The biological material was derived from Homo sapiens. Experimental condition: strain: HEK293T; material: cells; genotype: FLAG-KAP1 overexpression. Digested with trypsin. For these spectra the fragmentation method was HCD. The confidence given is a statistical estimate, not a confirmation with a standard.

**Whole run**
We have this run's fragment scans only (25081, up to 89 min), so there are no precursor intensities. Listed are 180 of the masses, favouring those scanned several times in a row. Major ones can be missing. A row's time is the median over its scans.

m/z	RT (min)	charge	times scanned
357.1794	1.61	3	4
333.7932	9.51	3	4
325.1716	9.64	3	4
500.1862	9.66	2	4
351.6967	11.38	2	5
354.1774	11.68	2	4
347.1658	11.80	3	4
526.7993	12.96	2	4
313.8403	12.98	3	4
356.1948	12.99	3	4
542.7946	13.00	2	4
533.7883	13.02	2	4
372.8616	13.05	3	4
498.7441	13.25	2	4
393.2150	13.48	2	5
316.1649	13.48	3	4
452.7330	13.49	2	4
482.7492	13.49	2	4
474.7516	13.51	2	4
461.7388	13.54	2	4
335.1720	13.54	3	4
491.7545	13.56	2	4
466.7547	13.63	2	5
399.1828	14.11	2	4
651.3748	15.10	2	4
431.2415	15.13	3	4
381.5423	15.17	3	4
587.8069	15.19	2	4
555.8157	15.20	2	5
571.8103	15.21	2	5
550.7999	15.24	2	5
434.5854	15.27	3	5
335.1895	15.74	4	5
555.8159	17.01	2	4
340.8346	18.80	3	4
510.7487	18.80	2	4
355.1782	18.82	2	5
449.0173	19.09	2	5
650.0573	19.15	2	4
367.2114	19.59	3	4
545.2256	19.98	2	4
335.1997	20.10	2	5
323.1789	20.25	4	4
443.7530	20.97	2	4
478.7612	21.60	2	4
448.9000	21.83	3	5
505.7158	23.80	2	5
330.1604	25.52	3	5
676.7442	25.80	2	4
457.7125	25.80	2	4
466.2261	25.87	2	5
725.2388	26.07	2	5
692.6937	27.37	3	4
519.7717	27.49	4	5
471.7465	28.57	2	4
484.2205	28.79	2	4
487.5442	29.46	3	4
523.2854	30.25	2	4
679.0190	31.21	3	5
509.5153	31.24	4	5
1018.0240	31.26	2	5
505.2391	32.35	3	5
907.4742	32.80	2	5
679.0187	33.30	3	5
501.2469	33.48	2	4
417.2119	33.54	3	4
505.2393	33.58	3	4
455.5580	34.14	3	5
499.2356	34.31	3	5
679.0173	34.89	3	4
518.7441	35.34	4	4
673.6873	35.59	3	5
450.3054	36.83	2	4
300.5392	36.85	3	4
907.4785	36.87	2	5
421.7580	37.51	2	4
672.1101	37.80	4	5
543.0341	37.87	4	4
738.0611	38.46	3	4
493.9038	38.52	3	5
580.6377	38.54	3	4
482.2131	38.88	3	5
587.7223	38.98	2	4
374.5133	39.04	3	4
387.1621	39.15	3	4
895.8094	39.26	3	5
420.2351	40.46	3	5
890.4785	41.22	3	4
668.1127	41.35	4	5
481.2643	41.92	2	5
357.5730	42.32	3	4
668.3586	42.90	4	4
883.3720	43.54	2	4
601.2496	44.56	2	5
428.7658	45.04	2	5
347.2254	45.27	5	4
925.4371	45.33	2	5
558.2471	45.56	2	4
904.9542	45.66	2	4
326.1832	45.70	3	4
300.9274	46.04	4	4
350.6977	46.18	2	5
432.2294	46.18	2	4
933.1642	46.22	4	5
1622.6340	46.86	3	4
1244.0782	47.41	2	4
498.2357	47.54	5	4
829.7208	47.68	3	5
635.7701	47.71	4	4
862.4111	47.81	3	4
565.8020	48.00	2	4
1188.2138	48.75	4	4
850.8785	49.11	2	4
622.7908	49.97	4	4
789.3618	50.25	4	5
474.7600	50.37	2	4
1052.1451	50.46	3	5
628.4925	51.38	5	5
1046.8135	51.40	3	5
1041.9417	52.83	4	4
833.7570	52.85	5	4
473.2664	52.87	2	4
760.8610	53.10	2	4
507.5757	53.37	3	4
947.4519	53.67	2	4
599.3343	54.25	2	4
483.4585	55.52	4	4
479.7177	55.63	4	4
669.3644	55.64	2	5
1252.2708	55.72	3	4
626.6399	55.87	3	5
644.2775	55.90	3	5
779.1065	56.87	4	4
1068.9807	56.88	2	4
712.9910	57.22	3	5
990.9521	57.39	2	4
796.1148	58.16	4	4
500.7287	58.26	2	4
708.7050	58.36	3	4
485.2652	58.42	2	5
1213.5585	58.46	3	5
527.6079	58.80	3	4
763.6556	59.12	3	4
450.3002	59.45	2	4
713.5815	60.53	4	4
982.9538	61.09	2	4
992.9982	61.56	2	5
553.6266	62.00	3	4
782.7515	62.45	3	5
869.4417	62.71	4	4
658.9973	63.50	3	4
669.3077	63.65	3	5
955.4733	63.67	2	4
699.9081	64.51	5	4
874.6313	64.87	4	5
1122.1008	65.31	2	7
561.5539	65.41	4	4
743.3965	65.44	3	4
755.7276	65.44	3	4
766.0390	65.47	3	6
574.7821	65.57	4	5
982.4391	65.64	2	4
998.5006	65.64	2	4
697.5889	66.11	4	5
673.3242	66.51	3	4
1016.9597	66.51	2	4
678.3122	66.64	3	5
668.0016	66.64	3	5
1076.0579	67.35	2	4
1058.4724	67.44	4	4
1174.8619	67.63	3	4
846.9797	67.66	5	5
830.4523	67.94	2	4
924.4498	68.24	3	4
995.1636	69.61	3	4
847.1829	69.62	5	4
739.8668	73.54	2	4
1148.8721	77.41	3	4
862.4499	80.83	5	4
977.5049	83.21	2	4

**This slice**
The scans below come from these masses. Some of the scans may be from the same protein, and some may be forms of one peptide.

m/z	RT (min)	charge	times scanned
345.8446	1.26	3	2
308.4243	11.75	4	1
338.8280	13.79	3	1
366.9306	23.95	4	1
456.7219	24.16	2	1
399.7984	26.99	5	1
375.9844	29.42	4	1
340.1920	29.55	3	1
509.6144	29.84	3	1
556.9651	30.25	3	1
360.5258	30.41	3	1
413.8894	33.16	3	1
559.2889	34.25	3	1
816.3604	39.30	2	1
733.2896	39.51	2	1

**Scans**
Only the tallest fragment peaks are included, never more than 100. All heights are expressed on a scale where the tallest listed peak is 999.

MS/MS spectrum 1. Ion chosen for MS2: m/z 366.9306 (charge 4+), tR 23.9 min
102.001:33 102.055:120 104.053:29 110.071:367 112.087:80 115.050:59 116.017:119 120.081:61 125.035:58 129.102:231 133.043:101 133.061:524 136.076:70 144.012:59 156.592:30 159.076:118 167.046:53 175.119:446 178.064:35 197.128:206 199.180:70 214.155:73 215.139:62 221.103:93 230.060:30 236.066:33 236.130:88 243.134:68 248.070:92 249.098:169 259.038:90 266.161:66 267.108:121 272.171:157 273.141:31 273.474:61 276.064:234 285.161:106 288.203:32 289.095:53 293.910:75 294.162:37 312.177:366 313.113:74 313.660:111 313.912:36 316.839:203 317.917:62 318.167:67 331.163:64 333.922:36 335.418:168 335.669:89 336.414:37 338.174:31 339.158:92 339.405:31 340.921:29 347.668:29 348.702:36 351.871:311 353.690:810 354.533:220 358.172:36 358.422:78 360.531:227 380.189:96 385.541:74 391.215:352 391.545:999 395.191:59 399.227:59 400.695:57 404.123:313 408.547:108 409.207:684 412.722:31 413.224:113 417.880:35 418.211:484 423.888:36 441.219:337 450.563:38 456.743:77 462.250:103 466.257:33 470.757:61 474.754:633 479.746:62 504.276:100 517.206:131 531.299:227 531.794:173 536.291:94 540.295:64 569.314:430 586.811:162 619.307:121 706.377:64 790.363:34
Candidate peptides:
- DC[Carbamidomethyl]QLLEHKEHR (0.99)
Protein: E3 ubiquitin-protein ligase TRIM33 (TRIM33, Q9UPN9) (or a close relative)
What each peak is:
353.690,y5++
409.207,y6-H2O++
474.754,y7++
418.211,y6++
175.119,y1
569.314,y4
110.071,H immonium
312.177,y2
441.219,y3
404.123,b3
276.064,b2
531.299,y8++
354.533,y8+++
316.839,y7+++
249.098,internal EH-H2O
586.811,y9-NH3++
517.206,b4
267.108,internal EH
102.055,E immonium
285.161,y4++
133.043,C(cam) immonium
248.070,a2
236.130,y5+++
112.087,R-NH3 immonium
243.134,internal LE
266.161,internal HK
706.377,y5
215.139,internal LE-CO
289.095,internal C[Carbamidomethyl]Q
450.563,y10+++
338.174,y10++++
156.592,y2++

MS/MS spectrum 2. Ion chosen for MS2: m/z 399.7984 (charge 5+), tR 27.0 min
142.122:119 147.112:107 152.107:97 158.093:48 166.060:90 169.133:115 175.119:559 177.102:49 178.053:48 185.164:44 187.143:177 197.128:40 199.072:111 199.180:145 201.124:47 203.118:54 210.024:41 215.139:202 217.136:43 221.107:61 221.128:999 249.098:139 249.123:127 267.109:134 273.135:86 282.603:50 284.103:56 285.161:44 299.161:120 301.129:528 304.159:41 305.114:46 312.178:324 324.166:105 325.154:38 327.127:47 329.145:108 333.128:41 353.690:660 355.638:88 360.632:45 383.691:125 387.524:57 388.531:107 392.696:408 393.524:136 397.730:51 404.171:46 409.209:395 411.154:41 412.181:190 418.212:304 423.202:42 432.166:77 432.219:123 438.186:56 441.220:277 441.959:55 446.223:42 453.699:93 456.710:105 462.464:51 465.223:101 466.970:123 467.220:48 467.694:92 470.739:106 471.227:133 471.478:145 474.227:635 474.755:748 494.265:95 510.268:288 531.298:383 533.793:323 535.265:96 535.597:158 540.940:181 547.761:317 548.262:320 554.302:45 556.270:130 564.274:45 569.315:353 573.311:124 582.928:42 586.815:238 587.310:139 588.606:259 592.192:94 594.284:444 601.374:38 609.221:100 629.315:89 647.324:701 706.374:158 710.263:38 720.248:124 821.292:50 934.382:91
Against scan 1, this peptide measures about 530.26 Da heavier. Shared peaks include that scan's y3, y4, y4++, y5, y5++, y6++, y7++ and y8++. Moved by the same mass: scan 1's b3 to 934.382 (b7 here).
Candidate peptides:
- LTC[Carbamidomethyl]RDC[Carbamidomethyl]QLLEHKEHR (0.99)
Protein: E3 ubiquitin-protein ligase TRIM33 (TRIM33, Q9UPN9) (or a close relative)
What each peak is:
474.755,y7++
353.690,y5++
175.119,y1
594.284,y13+++
409.209,y6-H2O++
531.298,y8++
569.315,y4
312.178,y2
418.212,y6++
441.220,y3
586.815,y9-NH3++
215.139,b2
540.940,y12+++
187.143,a2
706.374,y5
467.694,b7++
934.382,b7
432.166,internal C[Carbamidomethyl]RD
158.093,y1-NH3
285.161,y4++
197.128,b2-H2O

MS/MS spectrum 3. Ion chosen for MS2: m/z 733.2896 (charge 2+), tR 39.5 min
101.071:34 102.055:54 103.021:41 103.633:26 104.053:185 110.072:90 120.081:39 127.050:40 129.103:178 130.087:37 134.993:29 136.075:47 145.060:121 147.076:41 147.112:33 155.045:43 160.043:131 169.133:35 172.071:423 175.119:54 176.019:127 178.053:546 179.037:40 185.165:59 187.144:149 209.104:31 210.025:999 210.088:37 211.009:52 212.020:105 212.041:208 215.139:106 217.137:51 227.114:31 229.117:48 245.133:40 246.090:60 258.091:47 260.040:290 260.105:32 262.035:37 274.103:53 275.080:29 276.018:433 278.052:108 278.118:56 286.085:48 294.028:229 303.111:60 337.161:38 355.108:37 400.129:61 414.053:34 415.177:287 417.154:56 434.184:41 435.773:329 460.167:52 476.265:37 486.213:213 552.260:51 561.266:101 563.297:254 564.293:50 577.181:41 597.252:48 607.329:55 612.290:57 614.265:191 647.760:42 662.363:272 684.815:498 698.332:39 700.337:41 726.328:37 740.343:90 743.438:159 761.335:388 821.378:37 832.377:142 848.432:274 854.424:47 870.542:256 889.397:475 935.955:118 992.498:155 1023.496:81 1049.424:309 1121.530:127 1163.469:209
Candidate peptides:
- GNMNC[Carbamidomethyl]GAFQAHQM (0.99)
Protein: E3 ubiquitin-protein ligase TRIM33 (TRIM33, Q9UPN9)
What each peak is:
889.397,y8
172.071,b2
761.335,y6
1049.424,y9
415.177,y3
486.213,y4
1163.469,y10
614.265,y5
104.053,M immonium
832.377,y7
110.072,H immonium
400.129,b4-NH3
303.111,b3
278.118,y2
417.154,b4
286.085,b3-NH3
597.252,y5-NH3
155.045,b2-NH3
647.760,y11++
577.181,b5
120.081,F immonium
337.161,internal QAH
101.071,Q immonium
260.105,y2-H2O

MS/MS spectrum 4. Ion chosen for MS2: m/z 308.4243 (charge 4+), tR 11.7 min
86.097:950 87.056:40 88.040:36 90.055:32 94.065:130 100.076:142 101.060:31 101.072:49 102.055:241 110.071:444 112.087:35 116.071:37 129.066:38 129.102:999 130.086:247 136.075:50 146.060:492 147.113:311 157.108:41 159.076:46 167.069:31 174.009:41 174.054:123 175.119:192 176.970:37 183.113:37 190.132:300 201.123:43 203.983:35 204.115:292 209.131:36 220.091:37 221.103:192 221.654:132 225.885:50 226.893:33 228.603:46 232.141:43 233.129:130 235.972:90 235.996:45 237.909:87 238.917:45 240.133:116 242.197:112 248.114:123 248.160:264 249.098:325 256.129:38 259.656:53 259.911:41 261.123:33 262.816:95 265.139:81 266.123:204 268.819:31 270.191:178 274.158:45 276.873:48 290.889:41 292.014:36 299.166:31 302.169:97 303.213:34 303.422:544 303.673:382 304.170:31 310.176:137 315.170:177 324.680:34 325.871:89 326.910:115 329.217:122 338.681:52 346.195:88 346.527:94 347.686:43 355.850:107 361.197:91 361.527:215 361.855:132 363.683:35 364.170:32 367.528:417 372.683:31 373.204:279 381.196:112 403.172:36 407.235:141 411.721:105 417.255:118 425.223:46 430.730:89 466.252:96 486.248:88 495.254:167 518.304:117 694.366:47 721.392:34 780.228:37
Candidate peptides:
- IKEVNETNKR (0.99)
Protein: E3 ubiquitin-protein ligase TRIM33 (TRIM33, Q9UPN9)
What each peak is:
86.097,L/I immonium
373.204,y9+++
102.055,E immonium
175.119,y1
315.170,y5-H2O++
495.254,y8++
417.255,y3
518.304,y4
381.196,y6++
430.730,y7++
486.248,y8-H2O++
259.656,y4++
157.108,y1-H2O
87.056,N immonium
209.131,y3++
112.087,R-NH3 immonium
303.213,y2
372.683,y6-NH3++
304.170,prec-NH3++++

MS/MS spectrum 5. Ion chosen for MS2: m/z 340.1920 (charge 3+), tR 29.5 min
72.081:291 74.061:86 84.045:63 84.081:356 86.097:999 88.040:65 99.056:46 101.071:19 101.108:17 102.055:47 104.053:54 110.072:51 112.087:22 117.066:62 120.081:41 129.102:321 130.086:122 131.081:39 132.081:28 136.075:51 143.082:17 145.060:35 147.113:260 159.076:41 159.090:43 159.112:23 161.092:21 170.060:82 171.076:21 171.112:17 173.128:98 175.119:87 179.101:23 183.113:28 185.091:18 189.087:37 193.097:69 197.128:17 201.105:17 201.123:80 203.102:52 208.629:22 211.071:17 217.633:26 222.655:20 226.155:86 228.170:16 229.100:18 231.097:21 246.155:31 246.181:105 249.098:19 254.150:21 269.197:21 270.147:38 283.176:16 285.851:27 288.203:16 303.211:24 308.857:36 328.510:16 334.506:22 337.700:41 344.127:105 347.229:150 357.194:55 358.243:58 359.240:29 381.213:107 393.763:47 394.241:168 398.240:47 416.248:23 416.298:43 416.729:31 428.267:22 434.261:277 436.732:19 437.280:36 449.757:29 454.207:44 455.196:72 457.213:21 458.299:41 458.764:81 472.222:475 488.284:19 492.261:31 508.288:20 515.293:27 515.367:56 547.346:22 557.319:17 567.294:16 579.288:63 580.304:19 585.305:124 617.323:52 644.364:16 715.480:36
Candidate peptides:
- KPMDLSTVK (0.99)
Protein: E3 ubiquitin-protein ligase TRIM33 (TRIM33, Q9UPN9)
What each peak is:
86.097,L/I immonium
472.222,b4
84.081,K-NH3 immonium
129.102,y1-H2O
72.081,V immonium
434.261,y4
147.113,y1
347.229,y3
585.305,b5
130.086,y1-NH3
246.181,y2
344.127,internal PMD
173.128,internal LS-CO
74.061,y1++
226.155,b2
201.123,internal LS
455.196,b4-NH3
88.040,D immonium
357.194,b3
104.053,M immonium
454.207,b4-H2O
189.087,internal ST
183.113,internal LS-H2O
217.633,y4++
416.248,y4-H2O
179.101,b3++
208.629,y4-H2O++
547.346,y5
457.213,internal PMDL
161.092,internal ST-CO
171.076,internal ST-H2O
436.732,b8++
229.100,internal PM
101.108,a1
201.105,internal PM-CO
228.170,y2-H2O
567.294,b5-H2O
644.364,y6-H2O

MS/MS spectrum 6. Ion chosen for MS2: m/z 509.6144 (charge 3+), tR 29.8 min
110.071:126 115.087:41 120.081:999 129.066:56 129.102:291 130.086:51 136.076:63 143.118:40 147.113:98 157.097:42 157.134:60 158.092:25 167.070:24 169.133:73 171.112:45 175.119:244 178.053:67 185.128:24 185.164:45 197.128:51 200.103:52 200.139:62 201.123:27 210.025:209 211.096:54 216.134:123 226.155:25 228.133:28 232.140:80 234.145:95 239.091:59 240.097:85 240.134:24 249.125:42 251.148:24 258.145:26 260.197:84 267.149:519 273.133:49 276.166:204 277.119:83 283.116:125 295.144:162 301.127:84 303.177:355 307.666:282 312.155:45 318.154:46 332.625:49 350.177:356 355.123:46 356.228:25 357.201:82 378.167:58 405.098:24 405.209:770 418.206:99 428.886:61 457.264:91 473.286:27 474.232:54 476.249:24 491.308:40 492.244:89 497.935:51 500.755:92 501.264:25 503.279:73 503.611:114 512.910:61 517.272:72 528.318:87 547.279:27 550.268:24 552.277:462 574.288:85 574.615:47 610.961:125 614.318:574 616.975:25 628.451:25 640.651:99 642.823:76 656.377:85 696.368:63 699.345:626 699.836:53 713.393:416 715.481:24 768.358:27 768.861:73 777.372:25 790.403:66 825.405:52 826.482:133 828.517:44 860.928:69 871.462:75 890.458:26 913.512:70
Candidate peptides:
- K[Acetyl]GKTAQGLSPVDQR (0.35)
- KGK[Acetyl]TAQGLSPVDQR (0.25)
- [Acetyl]-KGKTAQGLSPVDQR (0.15)
The site of the modification is ambiguous.
Protein: E3 ubiquitin-protein ligase TRIM33 (TRIM33, Q9UPN9), if the peptide is right
What each peak is for the leading candidate:
614.318,y5
713.393,b7
303.177,y2
307.666,y5++
175.119,y1
826.482,b8
503.611,prec-H2O+++
418.206,y3
457.264,b9++
528.318,b5
656.377,b6
357.201,b7++
871.462,y8
517.272,y4
913.512,b9
696.368,b7-NH3
200.139,a2
312.155,internal PVD
143.118,a1
228.133,b2
258.145,internal GLS
158.092,y1-NH3
356.228,b3
240.134,internal GLS-H2O

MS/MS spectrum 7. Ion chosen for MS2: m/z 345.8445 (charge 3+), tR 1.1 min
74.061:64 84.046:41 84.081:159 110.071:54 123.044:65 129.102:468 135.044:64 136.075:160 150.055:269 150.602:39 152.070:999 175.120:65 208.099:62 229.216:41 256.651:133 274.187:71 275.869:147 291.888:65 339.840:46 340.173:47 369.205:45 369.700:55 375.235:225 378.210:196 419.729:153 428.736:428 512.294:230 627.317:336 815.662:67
Candidate peptides: no confident match

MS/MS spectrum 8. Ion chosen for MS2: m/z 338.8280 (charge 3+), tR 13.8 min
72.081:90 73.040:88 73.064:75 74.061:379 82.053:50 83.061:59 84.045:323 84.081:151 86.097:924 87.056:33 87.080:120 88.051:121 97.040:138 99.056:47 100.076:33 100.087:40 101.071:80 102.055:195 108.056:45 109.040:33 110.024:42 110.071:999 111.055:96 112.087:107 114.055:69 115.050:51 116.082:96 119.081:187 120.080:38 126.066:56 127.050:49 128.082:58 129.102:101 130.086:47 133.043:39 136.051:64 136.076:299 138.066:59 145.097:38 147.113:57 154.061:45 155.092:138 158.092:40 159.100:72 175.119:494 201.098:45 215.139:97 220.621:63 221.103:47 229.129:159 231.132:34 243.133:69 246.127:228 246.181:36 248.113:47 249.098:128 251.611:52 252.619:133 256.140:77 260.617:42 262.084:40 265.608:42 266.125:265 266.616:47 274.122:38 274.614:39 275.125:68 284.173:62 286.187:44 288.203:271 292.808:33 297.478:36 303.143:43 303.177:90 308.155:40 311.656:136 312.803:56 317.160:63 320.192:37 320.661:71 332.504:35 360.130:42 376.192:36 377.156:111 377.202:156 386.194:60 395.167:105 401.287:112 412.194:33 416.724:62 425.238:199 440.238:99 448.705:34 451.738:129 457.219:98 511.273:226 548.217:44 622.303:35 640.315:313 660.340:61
Candidate peptides:
- TC[Carbamidomethyl]IEAHQR (0.90)
Protein: E3 ubiquitin-protein ligase TRIM33 (TRIM33, Q9UPN9)
What each peak is:
110.071,H immonium
86.097,L/I immonium
175.119,y1
74.061,a1
84.045,E-H2O immonium
640.315,y5
511.273,y4
102.055,E immonium
377.202,y6++
311.656,y5-H2O++
112.087,R-NH3 immonium
440.238,y3
457.219,y7++
303.177,y2
101.071,Q immonium
256.140,y4++
320.661,y5++
220.621,y3++
158.092,y1-NH3
262.084,b2
133.043,C(cam) immonium
622.303,y5-H2O
448.705,y7-NH3++

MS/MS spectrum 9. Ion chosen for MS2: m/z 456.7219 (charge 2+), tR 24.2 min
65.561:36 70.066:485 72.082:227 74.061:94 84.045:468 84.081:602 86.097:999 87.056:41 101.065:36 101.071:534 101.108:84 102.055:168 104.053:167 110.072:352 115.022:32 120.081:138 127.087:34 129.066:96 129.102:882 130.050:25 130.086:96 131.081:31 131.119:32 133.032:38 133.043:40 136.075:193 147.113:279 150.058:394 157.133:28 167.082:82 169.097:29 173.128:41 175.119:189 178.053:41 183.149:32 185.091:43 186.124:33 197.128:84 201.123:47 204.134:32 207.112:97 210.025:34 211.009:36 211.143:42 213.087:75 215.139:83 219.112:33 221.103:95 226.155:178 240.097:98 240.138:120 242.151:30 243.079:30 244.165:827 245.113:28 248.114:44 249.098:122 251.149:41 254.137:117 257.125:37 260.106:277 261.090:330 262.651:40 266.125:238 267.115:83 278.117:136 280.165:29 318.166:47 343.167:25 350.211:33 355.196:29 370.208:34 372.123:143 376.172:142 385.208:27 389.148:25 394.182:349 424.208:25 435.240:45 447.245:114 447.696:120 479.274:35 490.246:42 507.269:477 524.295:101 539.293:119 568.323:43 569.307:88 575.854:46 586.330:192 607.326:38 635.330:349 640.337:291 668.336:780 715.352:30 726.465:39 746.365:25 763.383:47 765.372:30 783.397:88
Candidate peptides:
- HQQLQQM (0.90)
Protein: E3 ubiquitin-protein ligase TRIM33 (TRIM33, Q9UPN9)
What each peak is:
86.097,L/I immonium
101.071,Q immonium
507.269,b4
84.045,Q-NH3 immonium
150.058,y1
110.072,H immonium
394.182,b3
635.330,b5
261.090,y2-NH3
260.106,y2-H2O
266.125,b2
104.053,M immonium
376.172,b3-H2O
278.117,y2
249.098,b2-NH3
254.137,b4++
318.166,b5++
763.383,b6
248.114,b2-H2O
490.246,b4-NH3
479.274,a4
370.208,internal QQL
746.365,b6-NH3
389.148,y3-NH3

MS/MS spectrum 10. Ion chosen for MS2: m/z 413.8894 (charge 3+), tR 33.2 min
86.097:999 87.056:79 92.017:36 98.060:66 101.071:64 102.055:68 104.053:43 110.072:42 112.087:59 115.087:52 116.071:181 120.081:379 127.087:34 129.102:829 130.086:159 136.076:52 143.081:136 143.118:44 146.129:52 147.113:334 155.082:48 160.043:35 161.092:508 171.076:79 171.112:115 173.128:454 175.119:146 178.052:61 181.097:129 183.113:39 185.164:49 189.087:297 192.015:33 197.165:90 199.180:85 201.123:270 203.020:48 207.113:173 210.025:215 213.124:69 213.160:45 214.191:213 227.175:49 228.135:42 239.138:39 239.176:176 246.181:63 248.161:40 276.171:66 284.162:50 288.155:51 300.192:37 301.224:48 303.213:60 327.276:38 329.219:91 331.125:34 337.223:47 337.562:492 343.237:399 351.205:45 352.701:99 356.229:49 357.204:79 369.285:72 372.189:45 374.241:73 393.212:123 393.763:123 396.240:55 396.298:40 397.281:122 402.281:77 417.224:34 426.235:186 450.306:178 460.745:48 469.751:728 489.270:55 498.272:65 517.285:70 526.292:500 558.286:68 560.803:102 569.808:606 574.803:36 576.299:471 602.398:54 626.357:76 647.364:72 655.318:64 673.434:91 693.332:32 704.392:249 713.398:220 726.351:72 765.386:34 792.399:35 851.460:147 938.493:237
Candidate peptides:
- TSLSFKSDQVK (0.99)
Protein: E3 ubiquitin-protein ligase TRIM33 (TRIM33, Q9UPN9)
What each peak is:
86.097,L/I immonium
129.102,y1-H2O
469.751,y8++
569.808,y10++
161.092,a2
526.292,y9++
576.299,y5
173.128,internal SL-CO
120.081,F immonium
147.113,y1
189.087,b2
201.123,internal SL
704.392,y6
938.493,y8
426.235,y7++
130.086,y1-NH3
851.460,y7
560.803,y10-H2O++
352.701,y6++
171.076,b2-H2O
374.241,y3
517.285,y9-H2O++
558.286,y5-H2O
276.171,internal FK
101.071,Q immonium
246.181,y2
489.270,y4
288.155,internal SLS
284.162,b3-H2O
356.229,y3-H2O
460.745,y8-H2O++
228.135,internal QV
183.113,internal SL-H2O
331.125,internal SDQ

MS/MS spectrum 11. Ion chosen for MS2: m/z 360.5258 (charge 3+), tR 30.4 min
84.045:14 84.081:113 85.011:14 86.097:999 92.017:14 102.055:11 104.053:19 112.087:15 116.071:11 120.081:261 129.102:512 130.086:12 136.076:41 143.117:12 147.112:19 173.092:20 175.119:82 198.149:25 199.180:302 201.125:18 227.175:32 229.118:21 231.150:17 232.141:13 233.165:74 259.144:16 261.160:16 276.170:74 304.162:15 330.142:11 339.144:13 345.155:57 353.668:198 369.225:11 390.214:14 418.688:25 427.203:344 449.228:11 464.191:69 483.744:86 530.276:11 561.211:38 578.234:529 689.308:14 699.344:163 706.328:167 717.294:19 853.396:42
Candidate peptides:
- LIFKNC[Carbamidomethyl]ER (0.99)
Protein: E3 ubiquitin-protein ligase TRIM33 (TRIM33, Q9UPN9)
What each peak is:
86.097,L/I immonium
578.234,y4
427.203,y6++
199.180,a2
120.081,F immonium
353.668,y5++
706.328,y5
84.081,K-NH3 immonium
483.744,y7++
175.119,y1
233.165,internal IF-CO
276.170,internal FK
464.191,y3
345.155,y5-NH3++
853.396,y6
561.211,y4-NH3
227.175,b2
418.688,y6-NH3++
261.160,internal IF
112.087,R-NH3 immonium
304.162,y2
689.308,y5-NH3
84.045,E-H2O immonium
390.214,internal FKN
102.055,E immonium

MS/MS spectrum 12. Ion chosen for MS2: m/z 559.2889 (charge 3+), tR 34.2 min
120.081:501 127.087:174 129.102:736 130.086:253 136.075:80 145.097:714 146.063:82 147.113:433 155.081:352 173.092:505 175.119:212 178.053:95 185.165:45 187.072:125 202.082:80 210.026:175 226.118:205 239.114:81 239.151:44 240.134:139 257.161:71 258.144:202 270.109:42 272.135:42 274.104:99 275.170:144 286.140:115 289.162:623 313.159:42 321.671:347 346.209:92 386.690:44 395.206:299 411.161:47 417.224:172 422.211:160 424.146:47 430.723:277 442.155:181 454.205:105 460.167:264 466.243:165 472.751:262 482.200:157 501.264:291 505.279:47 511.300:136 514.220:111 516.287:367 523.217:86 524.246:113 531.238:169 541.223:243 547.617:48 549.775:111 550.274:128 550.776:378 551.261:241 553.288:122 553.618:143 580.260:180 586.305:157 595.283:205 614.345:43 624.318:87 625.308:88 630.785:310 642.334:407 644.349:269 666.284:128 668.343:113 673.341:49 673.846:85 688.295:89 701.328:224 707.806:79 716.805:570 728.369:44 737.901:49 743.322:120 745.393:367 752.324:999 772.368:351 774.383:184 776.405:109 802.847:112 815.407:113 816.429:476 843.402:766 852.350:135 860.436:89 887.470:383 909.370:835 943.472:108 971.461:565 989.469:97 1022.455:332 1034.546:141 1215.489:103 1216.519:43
Candidate peptides:
- KNYVHFAATQVQNR (0.90)
Protein: E3 ubiquitin-protein ligase TRIM33 (TRIM33, Q9UPN9)
What each peak is:
843.402,b7-NH3
289.162,y2
120.081,F immonium
816.429,y7
642.334,b5
887.470,y8
745.393,y6
516.287,y4
772.368,b6-NH3
321.671,b5++
395.206,b6++
430.723,b7++
644.349,y5
175.119,y1
226.118,b2-NH3
774.383,y13++
417.224,y3
466.243,b8++
422.211,b7-NH3++
586.305,y10++
553.618,prec-NH3+++
1034.546,y9
553.288,prec-H2O+++
860.436,b7
625.308,b5-NH3
624.318,b5-H2O
136.075,Y immonium
505.279,b4
728.369,y6-NH3
386.690,b6-NH3++
614.345,a5
272.135,y2-NH3
313.159,b5-NH3++

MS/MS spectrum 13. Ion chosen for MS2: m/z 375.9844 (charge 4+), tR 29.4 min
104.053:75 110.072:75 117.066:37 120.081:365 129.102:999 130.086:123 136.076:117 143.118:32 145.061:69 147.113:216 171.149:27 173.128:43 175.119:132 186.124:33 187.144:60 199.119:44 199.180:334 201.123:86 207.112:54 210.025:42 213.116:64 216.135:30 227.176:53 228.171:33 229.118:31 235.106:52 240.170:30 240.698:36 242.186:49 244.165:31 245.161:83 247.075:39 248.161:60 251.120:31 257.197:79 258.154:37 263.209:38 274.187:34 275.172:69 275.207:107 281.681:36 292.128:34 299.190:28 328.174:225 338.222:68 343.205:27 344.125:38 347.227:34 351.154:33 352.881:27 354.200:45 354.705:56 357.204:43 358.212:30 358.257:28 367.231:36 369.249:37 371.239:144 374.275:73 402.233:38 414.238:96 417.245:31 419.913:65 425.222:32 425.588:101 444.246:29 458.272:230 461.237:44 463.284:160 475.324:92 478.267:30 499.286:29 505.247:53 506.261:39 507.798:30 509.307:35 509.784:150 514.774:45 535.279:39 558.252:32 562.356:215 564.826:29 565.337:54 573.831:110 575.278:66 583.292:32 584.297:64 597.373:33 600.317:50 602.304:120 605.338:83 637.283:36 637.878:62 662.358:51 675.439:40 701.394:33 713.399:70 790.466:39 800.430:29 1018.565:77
Candidate peptides:
- IIKKPMDLSTVKK (0.99)
Protein: E3 ubiquitin-protein ligase TRIM33 (TRIM33, Q9UPN9)
What each peak is:
129.102,y1-H2O
199.180,a2
147.113,y1
562.356,y5
463.284,y12+++
509.784,y9++
130.086,y1-NH3
573.831,y10++
275.207,y2
425.588,y11+++
475.324,y4
257.197,y2-H2O
1018.565,y9
104.053,M immonium
374.275,y3
338.222,y6++
637.878,y11++
227.176,b2
242.186,b4++
675.439,y6
790.466,y7
344.125,internal PMD
281.681,y5++
347.227,b6-H2O++
564.826,y10-H2O++

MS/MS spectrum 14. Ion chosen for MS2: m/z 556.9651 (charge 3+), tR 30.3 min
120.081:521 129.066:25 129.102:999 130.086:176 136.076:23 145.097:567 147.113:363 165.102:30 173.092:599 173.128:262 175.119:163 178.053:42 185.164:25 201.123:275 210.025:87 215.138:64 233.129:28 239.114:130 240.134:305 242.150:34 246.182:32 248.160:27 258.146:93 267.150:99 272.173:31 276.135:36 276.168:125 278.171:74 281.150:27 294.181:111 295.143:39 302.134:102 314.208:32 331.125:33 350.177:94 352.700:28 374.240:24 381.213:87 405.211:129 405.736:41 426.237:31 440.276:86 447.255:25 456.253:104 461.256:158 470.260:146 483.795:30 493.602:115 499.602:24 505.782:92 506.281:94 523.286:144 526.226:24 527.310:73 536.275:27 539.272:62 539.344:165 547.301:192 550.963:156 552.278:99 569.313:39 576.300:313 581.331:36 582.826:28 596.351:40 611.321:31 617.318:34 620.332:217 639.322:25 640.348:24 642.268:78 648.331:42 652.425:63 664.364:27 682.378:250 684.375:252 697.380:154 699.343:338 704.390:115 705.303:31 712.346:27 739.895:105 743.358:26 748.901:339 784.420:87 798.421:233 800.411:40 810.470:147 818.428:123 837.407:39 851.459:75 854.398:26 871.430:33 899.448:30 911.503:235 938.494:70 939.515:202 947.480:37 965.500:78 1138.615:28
Relative to scan 10, this peptide measures about 429.23 Da heavier. The peaks in common include scan 10's y2, y3, y5, y6, y6++, y7, y7++ and y8. Shifted by that mass, divided by the ion's charge: that scan's y8++ to 684.375 (y12++ here), y10++ to 784.420 (y14++ here).
Candidate peptides:
- TAEKTSLSFKSDQVK (0.99)
Protein: E3 ubiquitin-protein ligase TRIM33 (TRIM33, Q9UPN9)
What each peak is:
129.102,y1-H2O
173.092,b2
145.097,a2
120.081,F immonium
147.113,y1
748.901,y13++
576.300,y5
240.134,internal EK-H2O
201.123,internal SL
173.128,internal SL-CO
684.375,y12++
620.332,y11++
547.301,b10++
130.086,y1-NH3
550.963,prec-H2O+++
523.286,y14+++
276.168,internal FK
818.428,b8
704.390,y6
739.895,y13-H2O++
302.134,b3
258.146,internal EK
784.420,y14++
965.500,b9
851.459,y7
938.494,y8
648.331,b12++
800.411,b8-H2O
947.480,b9-H2O
331.125,internal SDQ
246.182,y2
611.321,y11-H2O++
426.237,y7++
352.700,y6++
1138.615,y10
712.346,b13++
639.322,b12-H2O++
374.240,y3
499.602,y13+++

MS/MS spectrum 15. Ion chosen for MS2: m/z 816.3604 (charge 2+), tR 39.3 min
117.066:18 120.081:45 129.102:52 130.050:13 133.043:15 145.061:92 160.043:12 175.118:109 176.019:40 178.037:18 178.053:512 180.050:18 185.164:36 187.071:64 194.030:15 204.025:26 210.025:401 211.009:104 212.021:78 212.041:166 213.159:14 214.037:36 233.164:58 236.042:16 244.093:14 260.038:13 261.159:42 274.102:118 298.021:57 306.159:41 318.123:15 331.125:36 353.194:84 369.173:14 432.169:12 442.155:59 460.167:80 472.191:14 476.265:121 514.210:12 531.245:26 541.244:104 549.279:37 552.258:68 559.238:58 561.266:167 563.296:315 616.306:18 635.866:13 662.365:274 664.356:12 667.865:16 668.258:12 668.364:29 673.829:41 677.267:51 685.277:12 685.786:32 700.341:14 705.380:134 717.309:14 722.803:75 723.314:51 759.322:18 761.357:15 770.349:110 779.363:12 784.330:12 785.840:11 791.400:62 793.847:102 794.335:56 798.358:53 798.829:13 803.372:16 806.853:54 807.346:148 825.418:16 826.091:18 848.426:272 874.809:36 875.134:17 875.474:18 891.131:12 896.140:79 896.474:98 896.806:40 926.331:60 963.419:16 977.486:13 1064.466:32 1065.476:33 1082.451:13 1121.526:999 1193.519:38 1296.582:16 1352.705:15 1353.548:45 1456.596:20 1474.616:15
Candidate peptides:
- LFC[Carbamidomethyl]ETC[Carbamidomethyl]DRLTC[Carbamidomethyl]R with an M+1 precursor (0.90)
Protein: E3 ubiquitin-protein ligase TRIM33 (TRIM33, Q9UPN9)
What each peak is:
807.346,prec-NH3++
705.380,y5
175.118,y1
541.244,y8++
926.331,b7
233.164,a2
806.853,prec-H2O++
677.267,y10-NH3++
120.081,F immonium
1353.548,y10-NH3
261.159,b2
1193.519,y9-NH3
549.279,y4
1065.476,y8-NH3 13C
1064.466,y8-NH3
685.786,y10++
1456.596,b11
759.322,y11++
963.419,y7-NH3
803.372,y6-NH3
1296.582,b10
133.043,C(cam) immonium
318.123,y2-NH3
1082.451,b8

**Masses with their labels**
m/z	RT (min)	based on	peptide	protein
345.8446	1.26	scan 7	no label	-
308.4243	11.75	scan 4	IKEVNETNKR	TRIM33
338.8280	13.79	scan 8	TC[Carbamidomethyl]IEAHQR	TRIM33
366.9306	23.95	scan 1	DC[Carbamidomethyl]QLLEHKEHR	TRIM33 (or a close relative)
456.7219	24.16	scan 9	HQQLQQM	TRIM33
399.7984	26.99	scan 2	LTC[Carbamidomethyl]RDC[Carbamidomethyl]QLLEHKEHR	TRIM33 (or a close relative)
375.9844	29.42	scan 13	IIKKPMDLSTVKK	TRIM33
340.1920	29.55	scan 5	KPMDLSTVK	TRIM33
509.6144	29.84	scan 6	K[Acetyl]GKTAQGLSPVDQR (only a guess)	TRIM33, if the peptide is right
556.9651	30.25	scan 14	TAEKTSLSFKSDQVK	TRIM33
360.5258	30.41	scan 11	LIFKNC[Carbamidomethyl]ER	TRIM33
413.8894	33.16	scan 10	TSLSFKSDQVK	TRIM33
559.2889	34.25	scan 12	KNYVHFAATQVQNR	TRIM33
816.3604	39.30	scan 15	LFC[Carbamidomethyl]ETC[Carbamidomethyl]DRLTC[Carbamidomethyl]R with an M+1 precursor	TRIM33
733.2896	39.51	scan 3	GNMNC[Carbamidomethyl]GAFQAHQM	TRIM33

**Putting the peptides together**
- Scans 1, 2, 3, 4, 5, 8, 9, 10, 11, 12, 13, 14 and 15: 13 peptides of E3 ubiquitin-protein ligase TRIM33 (TRIM33, Q9UPN9). These scans cover residues 240-247, 286-308, 334-357, 528-534, 578-590, 760-774, 996-1008 and 1030-1037 of its 1127 residues. 2 of the peptides could also come from a close relative. Scan 6 may belong here too.